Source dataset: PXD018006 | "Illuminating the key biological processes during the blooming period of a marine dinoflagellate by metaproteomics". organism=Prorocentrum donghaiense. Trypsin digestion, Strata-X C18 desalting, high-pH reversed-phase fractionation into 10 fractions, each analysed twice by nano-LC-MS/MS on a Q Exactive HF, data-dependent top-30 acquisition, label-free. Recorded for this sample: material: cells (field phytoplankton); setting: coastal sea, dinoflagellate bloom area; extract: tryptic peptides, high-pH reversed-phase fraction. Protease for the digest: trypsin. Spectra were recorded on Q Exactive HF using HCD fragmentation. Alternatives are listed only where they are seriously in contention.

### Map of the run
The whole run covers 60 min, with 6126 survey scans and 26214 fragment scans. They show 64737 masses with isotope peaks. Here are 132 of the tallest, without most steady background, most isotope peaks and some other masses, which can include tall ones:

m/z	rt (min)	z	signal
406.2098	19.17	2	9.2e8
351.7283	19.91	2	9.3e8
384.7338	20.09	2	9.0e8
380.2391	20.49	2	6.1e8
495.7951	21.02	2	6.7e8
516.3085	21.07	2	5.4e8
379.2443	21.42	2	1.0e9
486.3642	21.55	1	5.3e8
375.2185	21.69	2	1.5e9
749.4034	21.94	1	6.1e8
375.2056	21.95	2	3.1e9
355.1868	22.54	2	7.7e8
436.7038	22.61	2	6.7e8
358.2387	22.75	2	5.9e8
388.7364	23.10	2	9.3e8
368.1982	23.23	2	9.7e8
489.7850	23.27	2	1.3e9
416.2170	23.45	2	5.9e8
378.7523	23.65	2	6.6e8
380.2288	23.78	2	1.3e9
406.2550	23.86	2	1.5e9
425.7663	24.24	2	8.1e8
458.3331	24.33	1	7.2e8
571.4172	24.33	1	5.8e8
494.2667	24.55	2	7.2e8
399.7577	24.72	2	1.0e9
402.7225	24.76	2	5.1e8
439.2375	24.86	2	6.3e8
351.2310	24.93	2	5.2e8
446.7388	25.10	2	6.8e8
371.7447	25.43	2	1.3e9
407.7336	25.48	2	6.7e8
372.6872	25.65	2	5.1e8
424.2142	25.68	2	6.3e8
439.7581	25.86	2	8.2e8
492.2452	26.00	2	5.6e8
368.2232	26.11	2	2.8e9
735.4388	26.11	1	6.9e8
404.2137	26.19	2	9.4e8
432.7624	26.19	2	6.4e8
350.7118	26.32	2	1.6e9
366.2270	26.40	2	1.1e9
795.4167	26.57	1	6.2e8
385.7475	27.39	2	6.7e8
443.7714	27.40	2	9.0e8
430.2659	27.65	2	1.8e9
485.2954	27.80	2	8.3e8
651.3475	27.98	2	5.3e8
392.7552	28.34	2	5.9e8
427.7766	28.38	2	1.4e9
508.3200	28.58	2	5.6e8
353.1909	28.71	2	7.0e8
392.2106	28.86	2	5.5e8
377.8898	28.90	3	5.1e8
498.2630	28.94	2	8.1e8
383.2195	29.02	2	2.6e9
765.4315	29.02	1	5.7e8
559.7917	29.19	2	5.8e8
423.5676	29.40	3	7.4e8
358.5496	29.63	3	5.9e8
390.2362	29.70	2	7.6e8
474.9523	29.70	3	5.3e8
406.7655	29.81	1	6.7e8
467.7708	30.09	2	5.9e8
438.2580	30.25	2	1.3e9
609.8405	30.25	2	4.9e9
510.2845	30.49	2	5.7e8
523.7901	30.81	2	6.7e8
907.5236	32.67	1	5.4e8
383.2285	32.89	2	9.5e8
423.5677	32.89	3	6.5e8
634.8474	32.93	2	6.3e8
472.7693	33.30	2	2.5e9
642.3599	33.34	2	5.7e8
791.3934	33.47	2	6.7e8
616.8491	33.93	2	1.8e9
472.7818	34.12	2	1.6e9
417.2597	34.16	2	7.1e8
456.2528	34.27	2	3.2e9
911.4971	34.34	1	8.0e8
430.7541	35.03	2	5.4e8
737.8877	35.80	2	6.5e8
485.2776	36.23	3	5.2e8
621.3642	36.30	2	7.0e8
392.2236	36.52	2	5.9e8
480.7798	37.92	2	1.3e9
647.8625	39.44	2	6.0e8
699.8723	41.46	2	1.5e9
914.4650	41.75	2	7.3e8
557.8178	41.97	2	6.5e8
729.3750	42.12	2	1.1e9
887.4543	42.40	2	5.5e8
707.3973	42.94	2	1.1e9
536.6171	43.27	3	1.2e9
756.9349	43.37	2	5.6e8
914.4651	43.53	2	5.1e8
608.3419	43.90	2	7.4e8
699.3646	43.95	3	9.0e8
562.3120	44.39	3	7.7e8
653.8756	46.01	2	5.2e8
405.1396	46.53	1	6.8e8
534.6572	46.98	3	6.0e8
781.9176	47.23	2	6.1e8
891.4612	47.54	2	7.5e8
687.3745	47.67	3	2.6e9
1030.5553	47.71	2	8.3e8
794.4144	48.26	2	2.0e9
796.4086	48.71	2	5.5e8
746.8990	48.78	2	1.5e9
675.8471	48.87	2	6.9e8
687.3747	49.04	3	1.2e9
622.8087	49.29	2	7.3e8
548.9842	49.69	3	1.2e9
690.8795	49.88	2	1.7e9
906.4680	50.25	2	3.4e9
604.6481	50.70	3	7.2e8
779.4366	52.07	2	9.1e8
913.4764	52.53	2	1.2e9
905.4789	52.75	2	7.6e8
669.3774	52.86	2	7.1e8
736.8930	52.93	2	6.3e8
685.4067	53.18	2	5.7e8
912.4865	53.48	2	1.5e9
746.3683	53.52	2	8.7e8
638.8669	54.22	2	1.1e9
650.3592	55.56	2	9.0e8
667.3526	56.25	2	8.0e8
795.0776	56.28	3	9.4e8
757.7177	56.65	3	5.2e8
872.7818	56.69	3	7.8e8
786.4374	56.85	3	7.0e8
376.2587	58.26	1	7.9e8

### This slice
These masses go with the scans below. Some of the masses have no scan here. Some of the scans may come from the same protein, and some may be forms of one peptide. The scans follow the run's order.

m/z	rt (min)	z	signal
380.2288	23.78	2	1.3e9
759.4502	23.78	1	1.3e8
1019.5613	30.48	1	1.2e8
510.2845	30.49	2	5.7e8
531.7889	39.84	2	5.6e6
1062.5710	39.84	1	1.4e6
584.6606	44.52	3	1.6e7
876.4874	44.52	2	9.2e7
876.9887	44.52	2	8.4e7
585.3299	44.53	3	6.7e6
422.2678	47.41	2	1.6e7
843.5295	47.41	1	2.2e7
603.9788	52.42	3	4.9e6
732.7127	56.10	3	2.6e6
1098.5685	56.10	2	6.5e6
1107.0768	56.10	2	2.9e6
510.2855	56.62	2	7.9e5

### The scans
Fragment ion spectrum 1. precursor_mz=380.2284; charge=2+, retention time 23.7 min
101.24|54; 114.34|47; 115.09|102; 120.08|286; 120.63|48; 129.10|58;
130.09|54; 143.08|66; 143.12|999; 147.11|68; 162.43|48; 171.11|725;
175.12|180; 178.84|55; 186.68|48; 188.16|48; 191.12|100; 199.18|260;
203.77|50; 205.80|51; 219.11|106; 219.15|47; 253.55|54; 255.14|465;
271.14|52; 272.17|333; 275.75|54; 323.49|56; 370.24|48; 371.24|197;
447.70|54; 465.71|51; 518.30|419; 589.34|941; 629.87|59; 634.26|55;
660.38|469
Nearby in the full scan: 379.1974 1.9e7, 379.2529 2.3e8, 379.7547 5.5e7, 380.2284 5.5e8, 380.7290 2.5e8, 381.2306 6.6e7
Proposed peptide: VAAFVPR, probability 0.95
Source protein: a variant or close relative of 40S ribosomal protein S23 (PMIC02512_LOCUS1708, A0A7S2TBJ9, Prorocentrum micans)
Fragment assignments:
int AA-CO	115.09
imm(F)	120.08
int AA	143.08
a2	143.12
b2	171.11
y1	175.12
int AF-CO	191.12
int AF	219.11
y2-NH3	255.14
y2	272.17
y3	371.24
y4	518.30
y5	589.34
y6	660.38

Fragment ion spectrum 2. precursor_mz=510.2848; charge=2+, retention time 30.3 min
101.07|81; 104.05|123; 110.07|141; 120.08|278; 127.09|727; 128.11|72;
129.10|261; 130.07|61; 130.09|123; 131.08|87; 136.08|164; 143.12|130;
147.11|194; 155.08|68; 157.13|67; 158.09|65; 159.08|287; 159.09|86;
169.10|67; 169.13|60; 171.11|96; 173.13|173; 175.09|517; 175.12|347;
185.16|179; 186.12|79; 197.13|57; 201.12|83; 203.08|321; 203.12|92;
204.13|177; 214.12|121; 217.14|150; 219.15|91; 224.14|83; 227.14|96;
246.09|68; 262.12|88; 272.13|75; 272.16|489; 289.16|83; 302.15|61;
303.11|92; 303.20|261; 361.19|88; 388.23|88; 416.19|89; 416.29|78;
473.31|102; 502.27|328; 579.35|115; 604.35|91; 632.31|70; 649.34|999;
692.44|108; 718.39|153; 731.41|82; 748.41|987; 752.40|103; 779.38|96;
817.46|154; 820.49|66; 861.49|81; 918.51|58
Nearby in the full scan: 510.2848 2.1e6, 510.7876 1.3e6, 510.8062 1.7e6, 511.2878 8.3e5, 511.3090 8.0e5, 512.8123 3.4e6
Proposed peptide: TGIVFNVNR, probability 0.99
Source protein: Ribosomal protein L21 (PCOR1329_LOCUS34078, A0ABN9SZZ1, Prorocentrum cordatum)
Fragment assignments:
imm(F)	120.08
a2	131.08
int GI-CO	143.12
y1-NH3	158.09
b2	159.08
int GI	171.11
y1	175.12
int NV-CO	186.12
int NV	214.12
int FN	262.12
y2-NH3	272.13
b3	272.16
y2	289.16
int VFN	361.19
y3	388.23
y4	502.27
y5-NH3	632.31
y5	649.34
b7	731.41
y6	748.41
y7	861.49
y8	918.51

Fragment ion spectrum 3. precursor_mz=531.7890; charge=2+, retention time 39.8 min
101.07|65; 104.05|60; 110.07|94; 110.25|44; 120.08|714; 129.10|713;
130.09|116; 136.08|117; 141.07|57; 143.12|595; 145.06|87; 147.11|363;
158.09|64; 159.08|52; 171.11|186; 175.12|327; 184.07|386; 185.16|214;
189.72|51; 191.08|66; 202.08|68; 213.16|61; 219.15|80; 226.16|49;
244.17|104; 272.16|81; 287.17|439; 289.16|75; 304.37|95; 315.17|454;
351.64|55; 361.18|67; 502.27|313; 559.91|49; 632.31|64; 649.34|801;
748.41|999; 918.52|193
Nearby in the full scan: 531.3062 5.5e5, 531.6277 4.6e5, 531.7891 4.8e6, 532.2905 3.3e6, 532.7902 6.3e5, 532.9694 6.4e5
Relative to scan 2, this peptide measures about 43.01 Da heavier. Shared peaks include that scan's y1, y2, y4, y5, y6 and y8. Moved by the same mass: scan 2's b2 to 202.08, b3 to 315.17.
Proposed peptide: [+43.0058]-TGIVFNVNR, probability 0.90
Source protein: Ribosomal protein L21 (PCOR1329_LOCUS34078, A0ABN9SZZ1, Prorocentrum cordatum)
Fragment assignments:
imm(F)	120.08
int GI-CO	143.12
b1	145.06
y1-NH3	158.09
int GI	171.11
y1	175.12
b2-H2O	184.07
int IV-CO	185.16
b2	202.08
int IV	213.16
a3	287.17
y2	289.16
b3	315.17
int VFN	361.18
y4	502.27
y5-NH3	632.31
y5	649.34
y6	748.41
y8	918.52

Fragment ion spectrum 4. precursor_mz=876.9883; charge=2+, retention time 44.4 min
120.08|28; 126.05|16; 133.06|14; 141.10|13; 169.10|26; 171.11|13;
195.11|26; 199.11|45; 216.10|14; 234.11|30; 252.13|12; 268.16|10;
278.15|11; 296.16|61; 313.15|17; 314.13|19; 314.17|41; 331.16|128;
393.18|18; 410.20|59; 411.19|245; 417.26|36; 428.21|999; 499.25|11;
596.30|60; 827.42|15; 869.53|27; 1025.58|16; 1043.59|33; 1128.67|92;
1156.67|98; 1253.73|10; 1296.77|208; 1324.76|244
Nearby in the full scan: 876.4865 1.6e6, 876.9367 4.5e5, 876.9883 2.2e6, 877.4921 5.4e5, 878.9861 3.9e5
Proposed peptide: FLRPLLESSIPAPPTN picked at isotope +1, probability 0.99
Source protein: Membrane magnesium transporter (PCOR1329_LOCUS67988, A0ABN9WL73, Prorocentrum cordatum)
Fragment assignments:
imm(F)	120.08
y1	133.06
int PA-CO	141.10
int PA	169.10
int PT-CO	171.11
int PP	195.11
int PT	199.11
y2-H2O	216.10
y2	234.11
int PPT-H2O	278.15
int PPT	296.16
y3-H2O	313.15
y3-NH3	314.13
y3	331.16
y4-H2O	410.20
y4-NH3	411.19
b3	417.26
y4	428.21
y5	499.25
y6	596.30
b7	869.53
b9-H2O	1025.58
b9	1043.59
a10	1128.67
b10	1156.67
b11	1253.73
a12	1296.77
b12	1324.76

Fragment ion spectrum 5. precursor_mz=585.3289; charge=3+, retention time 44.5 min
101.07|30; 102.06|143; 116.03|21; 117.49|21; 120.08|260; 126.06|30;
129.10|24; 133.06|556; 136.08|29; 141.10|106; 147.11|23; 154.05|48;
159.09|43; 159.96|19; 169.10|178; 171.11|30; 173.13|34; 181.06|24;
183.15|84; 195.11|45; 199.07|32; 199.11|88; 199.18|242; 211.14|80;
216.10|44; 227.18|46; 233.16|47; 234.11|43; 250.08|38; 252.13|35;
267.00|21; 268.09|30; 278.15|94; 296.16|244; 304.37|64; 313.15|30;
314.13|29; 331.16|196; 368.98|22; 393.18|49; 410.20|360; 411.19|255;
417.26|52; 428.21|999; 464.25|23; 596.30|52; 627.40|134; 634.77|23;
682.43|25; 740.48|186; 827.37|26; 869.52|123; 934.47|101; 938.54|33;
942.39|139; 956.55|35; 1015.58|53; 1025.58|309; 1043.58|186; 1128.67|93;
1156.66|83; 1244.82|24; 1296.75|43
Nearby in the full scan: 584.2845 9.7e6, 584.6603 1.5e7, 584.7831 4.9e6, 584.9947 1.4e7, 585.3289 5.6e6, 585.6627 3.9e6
Proposed peptide: FLRPLLESSIPAPPTN picked at isotope +2, probability 0.99
Source protein: Membrane magnesium transporter (PCOR1329_LOCUS67988, A0ABN9WL73, Prorocentrum cordatum)
Fragment assignments:
imm(E)	102.06
y1-NH3	116.03
imm(F)	120.08
y1	133.06
int PA-CO	141.10
int PA	169.10
int PT-CO	171.11
int PL-CO	183.15
int PP	195.11
int PT	199.11
int LL-CO	199.18
int PL	211.14
y2-H2O	216.10
int LL	227.18
a2	233.16
y2	234.11
int PPT-H2O	278.15
int PPT	296.16
y3-H2O	313.15
y3-NH3	314.13
y3	331.16
y4-H2O	410.20
y4-NH3	411.19
b3	417.26
y4	428.21
int PAPPT	464.25
y6	596.30
b5	627.40
b6	740.48
b7	869.52
b8-H2O	938.54
b8	956.55
b9-H2O	1025.58
b9	1043.58
a10	1128.67
b10	1156.66

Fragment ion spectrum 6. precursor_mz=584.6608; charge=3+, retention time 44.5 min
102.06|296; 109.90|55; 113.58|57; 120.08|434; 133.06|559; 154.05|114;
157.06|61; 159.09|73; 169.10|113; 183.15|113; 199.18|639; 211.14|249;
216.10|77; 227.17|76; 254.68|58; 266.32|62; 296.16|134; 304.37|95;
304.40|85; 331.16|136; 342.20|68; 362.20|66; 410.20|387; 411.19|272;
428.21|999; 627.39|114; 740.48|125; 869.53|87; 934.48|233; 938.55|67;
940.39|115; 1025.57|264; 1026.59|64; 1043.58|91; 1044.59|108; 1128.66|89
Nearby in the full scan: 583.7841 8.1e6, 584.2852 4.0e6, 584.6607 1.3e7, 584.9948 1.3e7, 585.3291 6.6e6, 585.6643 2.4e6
Proposed peptide: FLRPLLESSIPAPPTN, probability 0.90
Source protein: Membrane magnesium transporter (PCOR1329_LOCUS67988, A0ABN9WL73, Prorocentrum cordatum)
Fragment assignments:
imm(E)	102.06
imm(F)	120.08
y1	133.06
int PA	169.10
int PL-CO	183.15
int LL-CO	199.18
int PL	211.14
y2-H2O	216.10
int LL	227.17
int PPT	296.16
y3	331.16
y4-H2O	410.20
y4-NH3	411.19
y4	428.21
b5	627.39
b6	740.48
b7	869.53
b8-H2O	938.55
b9-H2O	1025.57
b9	1043.58
b9 isotope	1044.59

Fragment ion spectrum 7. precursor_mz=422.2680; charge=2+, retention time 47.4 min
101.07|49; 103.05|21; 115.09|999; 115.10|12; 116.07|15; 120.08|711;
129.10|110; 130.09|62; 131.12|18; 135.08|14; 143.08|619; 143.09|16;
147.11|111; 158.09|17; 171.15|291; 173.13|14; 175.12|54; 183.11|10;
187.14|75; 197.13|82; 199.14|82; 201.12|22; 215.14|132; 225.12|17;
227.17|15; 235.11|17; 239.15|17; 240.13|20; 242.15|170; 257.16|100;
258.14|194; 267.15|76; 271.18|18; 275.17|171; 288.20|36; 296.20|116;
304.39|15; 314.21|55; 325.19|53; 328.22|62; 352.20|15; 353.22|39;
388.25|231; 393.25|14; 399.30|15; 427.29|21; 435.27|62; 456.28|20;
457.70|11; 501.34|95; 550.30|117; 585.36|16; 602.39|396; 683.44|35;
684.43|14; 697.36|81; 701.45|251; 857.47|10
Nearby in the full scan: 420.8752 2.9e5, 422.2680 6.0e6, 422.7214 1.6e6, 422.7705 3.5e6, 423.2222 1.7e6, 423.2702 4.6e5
Proposed peptide: [+43.0058]-VVTLLQK, probability 0.85 / none of these, probability 0.15
Source protein: Uncharacterized protein (PCOR1329_LOCUS59557, A0ABN9VR52, Prorocentrum cordatum)
Fragment assignments:
imm(Q)	101.07
a1	115.09
y1-H2O	129.10
y1-NH3	130.09
b1	143.08
y1	147.11
int VT-CO	173.13
int VT-H2O	183.11
int TL-CO	187.14
int TL-H2O	197.13
int VT	201.12
int TL	215.14
int LL	227.17
b2	242.15
y2-H2O	257.16
y2-NH3	258.14
y2	275.17
int VTL-H2O	296.20
int VTL	314.21
b3-H2O	325.19
int TLL	328.22
y3	388.25
int VTLL	427.29
b4	456.28
y4	501.34
y5-NH3	585.36
y5	602.39
y6-H2O	683.44
y6-NH3	684.43
y6	701.45

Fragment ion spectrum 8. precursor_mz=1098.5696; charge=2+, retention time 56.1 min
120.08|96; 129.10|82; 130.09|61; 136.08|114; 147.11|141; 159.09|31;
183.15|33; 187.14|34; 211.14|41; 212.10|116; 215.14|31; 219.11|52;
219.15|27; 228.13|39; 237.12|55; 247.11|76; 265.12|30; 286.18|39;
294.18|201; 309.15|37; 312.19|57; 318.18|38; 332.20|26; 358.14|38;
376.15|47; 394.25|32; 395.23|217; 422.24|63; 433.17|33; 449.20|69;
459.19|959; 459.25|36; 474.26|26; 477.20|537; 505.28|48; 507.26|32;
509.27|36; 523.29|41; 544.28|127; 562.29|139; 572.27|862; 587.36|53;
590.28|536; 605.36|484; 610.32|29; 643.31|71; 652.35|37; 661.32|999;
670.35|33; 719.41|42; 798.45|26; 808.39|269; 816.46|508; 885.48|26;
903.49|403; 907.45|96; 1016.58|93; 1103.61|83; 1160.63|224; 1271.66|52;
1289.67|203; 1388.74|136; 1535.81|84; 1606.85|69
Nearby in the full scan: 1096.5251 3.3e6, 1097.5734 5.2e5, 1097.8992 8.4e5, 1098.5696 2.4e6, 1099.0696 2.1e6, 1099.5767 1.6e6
Proposed peptide: [-17.0265]-QTYTIAFVEGSLSPNPITFK, probability 0.50 / [-17.0265]-QTYTIAFVEGSLSPNPLTFK, probability 0.50
Leucine and isoleucine cannot be told apart here.
Source protein: Uncharacterized protein (PCOR1329_LOCUS5913, A0ABN9PTQ1, Prorocentrum cordatum)
Fragment assignments for the leading candidate:
imm(F)	120.08
y1-H2O	129.10
y1-NH3	130.09
imm(Y)	136.08
y1	147.11
int PI-CO	183.15
int TI-CO	187.14
int PI	211.14
int PN	212.10
int TI	215.14
int AF	219.11
int TY-CO	237.12
int TY-H2O	247.11
int TY	265.12
int TIA	286.18
y2	294.18
int PNP	309.15
int PIT	312.19
int AFV	318.18
int IAF	332.20
b3-H2O	358.14
y3	395.23
int PNPI	422.24
a4	449.20
b4-H2O	459.19
b4	477.20
int PNPIT	523.29
a5	562.29
b5-H2O	572.27
y5-H2O	587.36
b5	590.28
y5	605.36
b6-H2O	643.31
b6	661.32
int PNPITF	670.35
y6	719.41
y7-H2O	798.45
b7	808.39
y7	816.46
y8-H2O	885.48
y8	903.49
b8	907.45
y9	1016.58
y10	1103.61
y11	1160.63
y12-H2O	1271.66
y12	1289.67
y13	1388.74
y14	1535.81
y15	1606.85

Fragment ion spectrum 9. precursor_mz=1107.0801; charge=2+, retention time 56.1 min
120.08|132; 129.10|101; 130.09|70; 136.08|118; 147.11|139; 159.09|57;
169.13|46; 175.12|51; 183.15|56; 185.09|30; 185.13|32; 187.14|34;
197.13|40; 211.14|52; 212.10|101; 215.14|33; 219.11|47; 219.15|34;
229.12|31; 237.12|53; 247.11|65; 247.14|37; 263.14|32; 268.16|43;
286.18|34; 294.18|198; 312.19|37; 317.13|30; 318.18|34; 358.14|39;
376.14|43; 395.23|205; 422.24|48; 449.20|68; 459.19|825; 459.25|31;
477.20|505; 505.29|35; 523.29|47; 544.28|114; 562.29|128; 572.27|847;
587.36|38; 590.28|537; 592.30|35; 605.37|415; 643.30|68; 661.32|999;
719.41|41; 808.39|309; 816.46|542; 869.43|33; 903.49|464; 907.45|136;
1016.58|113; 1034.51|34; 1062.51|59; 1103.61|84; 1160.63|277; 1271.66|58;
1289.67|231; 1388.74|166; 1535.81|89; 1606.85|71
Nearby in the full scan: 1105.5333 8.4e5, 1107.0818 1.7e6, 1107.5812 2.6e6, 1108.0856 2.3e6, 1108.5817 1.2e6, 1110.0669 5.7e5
Proposed peptide: QTYTIAFVEGSLSPNPITFK, probability 0.50 / QTYTIAFVEGSLSPNPLTFK, probability 0.50
Leucine and isoleucine cannot be told apart here.
Source protein: Uncharacterized protein (PCOR1329_LOCUS5913, A0ABN9PTQ1, Prorocentrum cordatum)
Fragment assignments for the leading candidate:
imm(F)	120.08
y1-H2O	129.10
y1-NH3	130.09
imm(Y)	136.08
y1	147.11
int PI-CO	183.15
int SP	185.09
int IA	185.13
int TI-CO	187.14
int TI-H2O	197.13
int PI	211.14
b2-H2O	212.10
int TI	215.14
int AF	219.11
int FV-CO	219.15
int VE	229.12
int FV	247.14
int TIA-H2O	268.16
int TIA	286.18
y2	294.18
int PIT	312.19
int AFV	318.18
y3	395.23
int PNPI	422.24
b4-NH3	477.20
int PNPIT	523.29
b5-NH3	590.28
y5	605.37
b6-NH3	661.32
y6	719.41
b7-NH3	808.39
y7	816.46
y8	903.49
b8-NH3	907.45
y9	1016.58
y10	1103.61
y11	1160.63
y12-H2O	1271.66
y12	1289.67
y13	1388.74
y14	1535.81
y15	1606.85

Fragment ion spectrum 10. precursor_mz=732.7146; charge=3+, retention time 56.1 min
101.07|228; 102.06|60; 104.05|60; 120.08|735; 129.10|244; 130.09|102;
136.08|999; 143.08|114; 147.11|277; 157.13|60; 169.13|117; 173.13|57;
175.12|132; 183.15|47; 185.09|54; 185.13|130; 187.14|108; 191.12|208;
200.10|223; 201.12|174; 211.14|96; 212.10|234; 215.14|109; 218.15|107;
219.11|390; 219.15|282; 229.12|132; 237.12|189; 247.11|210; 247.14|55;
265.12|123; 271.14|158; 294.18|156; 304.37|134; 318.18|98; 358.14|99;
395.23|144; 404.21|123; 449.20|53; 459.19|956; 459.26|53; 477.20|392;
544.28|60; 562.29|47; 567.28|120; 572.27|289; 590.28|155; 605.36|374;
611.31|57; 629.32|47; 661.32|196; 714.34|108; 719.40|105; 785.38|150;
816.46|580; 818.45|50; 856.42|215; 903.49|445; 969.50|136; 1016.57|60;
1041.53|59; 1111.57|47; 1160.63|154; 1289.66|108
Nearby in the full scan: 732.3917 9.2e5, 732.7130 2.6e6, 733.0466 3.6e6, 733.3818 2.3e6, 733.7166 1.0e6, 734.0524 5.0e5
Proposed peptide: [-17.0265]-QTYTIAFVEGSLSPNPITFK, probability 0.50 / [-17.0265]-QTYTIAFVEGSLSPNPLTFK, probability 0.50
Leucine and isoleucine cannot be told apart here.
Source protein: Uncharacterized protein (PCOR1329_LOCUS5913, A0ABN9PTQ1, Prorocentrum cordatum)
Fragment assignments for the leading candidate:
imm(Q)	101.07
imm(E)	102.06
imm(F)	120.08
y1-H2O	129.10
y1-NH3	130.09
imm(Y)	136.08
y1	147.11
int IA-CO	157.13
int SL-CO	173.13
int PI-CO	183.15
a2	185.09
int IA	185.13
int TI-CO	187.14
int AF-CO	191.12
int SL	201.12
int PI	211.14
int PN	212.10
int TI	215.14
int AF	219.11
int FV-CO	219.15
int VE	229.12
int TY-CO	237.12
int TY-H2O	247.11
int FV	247.14
int TY	265.12
y2	294.18
int AFV	318.18
b3-H2O	358.14
y3	395.23
a4	449.20
b4-H2O	459.19
int PITF	459.26
b4	477.20
a5	562.29
b5-H2O	572.27
b5	590.28
y5	605.36
b6	661.32
y6	719.40
y7	816.46
y8	903.49
y9	1016.57
y11	1160.63
y12	1289.66

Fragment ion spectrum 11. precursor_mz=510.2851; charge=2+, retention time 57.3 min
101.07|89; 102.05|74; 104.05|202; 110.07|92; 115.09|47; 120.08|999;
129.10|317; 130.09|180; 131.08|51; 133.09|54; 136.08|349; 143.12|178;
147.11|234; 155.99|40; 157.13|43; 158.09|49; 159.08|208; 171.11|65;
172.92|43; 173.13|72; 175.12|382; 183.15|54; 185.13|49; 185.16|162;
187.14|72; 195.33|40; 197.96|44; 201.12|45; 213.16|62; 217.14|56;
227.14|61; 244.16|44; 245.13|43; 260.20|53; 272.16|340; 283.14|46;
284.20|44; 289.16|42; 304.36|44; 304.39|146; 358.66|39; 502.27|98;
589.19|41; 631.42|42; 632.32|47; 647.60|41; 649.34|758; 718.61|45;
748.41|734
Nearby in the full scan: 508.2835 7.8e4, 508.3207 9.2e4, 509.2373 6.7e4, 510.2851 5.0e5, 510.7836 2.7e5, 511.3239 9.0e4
Same precursor as scan 2, but 27 min later. Recurring here: scan 2's b2, b3, y1, y2, y4, y5 and y6.
Proposed peptide: TGIVFNVNR, probability 0.98
Source protein: Ribosomal protein L21 (PCOR1329_LOCUS34078, A0ABN9SZZ1, Prorocentrum cordatum)
Fragment assignments:
imm(F)	120.08
a2	131.08
int GI-CO	143.12
y1-NH3	158.09
b2	159.08
int GI	171.11
y1	175.12
int IV-CO	185.16
int IV	213.16
a3	244.16
b3	272.16
y2	289.16
y4	502.27
y5-NH3	632.32
y5	649.34
y6	748.41

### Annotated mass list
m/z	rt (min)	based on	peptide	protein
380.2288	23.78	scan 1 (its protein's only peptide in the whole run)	VAAFVPR	a variant or close relative of 40S ribosomal protein S23 (A0A7S2TBJ9) (rests on one peptide)
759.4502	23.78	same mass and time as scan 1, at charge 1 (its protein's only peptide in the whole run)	VAAFVPR	a variant or close relative of 40S ribosomal protein S23 (A0A7S2TBJ9) (rests on one peptide)
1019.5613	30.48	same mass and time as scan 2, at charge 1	TGIVFNVNR	Ribosomal protein L21 (A0ABN9SZZ1)
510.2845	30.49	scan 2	TGIVFNVNR	Ribosomal protein L21 (A0ABN9SZZ1)
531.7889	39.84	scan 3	[+43.0058]-TGIVFNVNR	Ribosomal protein L21 (A0ABN9SZZ1)
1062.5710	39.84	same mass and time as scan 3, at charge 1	[+43.0058]-TGIVFNVNR	Ribosomal protein L21 (A0ABN9SZZ1)
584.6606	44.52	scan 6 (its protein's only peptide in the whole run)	FLRPLLESSIPAPPTN	Membrane magnesium transporter (A0ABN9WL73) (rests on one peptide)
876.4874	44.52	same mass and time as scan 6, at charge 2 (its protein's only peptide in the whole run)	FLRPLLESSIPAPPTN	Membrane magnesium transporter (A0ABN9WL73) (rests on one peptide)
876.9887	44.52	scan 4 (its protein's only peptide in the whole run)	FLRPLLESSIPAPPTN picked at isotope +1	Membrane magnesium transporter (A0ABN9WL73) (rests on one peptide)
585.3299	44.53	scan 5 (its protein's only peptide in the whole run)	FLRPLLESSIPAPPTN picked at isotope +2	Membrane magnesium transporter (A0ABN9WL73) (rests on one peptide)
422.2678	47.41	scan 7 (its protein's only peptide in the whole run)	[+43.0058]-VVTLLQK	Uncharacterized protein (A0ABN9VR52) (rests on one peptide)
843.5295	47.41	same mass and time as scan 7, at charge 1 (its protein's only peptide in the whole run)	[+43.0058]-VVTLLQK	Uncharacterized protein (A0ABN9VR52) (rests on one peptide)
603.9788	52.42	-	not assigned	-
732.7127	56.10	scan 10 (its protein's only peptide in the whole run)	[-17.0265]-QTYTIAFVEGSLSPNPITFK (I or L uncertain)	Uncharacterized protein (A0ABN9PTQ1) (rests on one peptide)
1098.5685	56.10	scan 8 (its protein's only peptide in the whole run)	[-17.0265]-QTYTIAFVEGSLSPNPITFK (I or L uncertain)	Uncharacterized protein (A0ABN9PTQ1) (rests on one peptide)
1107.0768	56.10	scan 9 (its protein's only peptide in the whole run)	QTYTIAFVEGSLSPNPITFK (I or L uncertain)	Uncharacterized protein (A0ABN9PTQ1) (rests on one peptide)
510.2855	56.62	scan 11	TGIVFNVNR	Ribosomal protein L21 (A0ABN9SZZ1)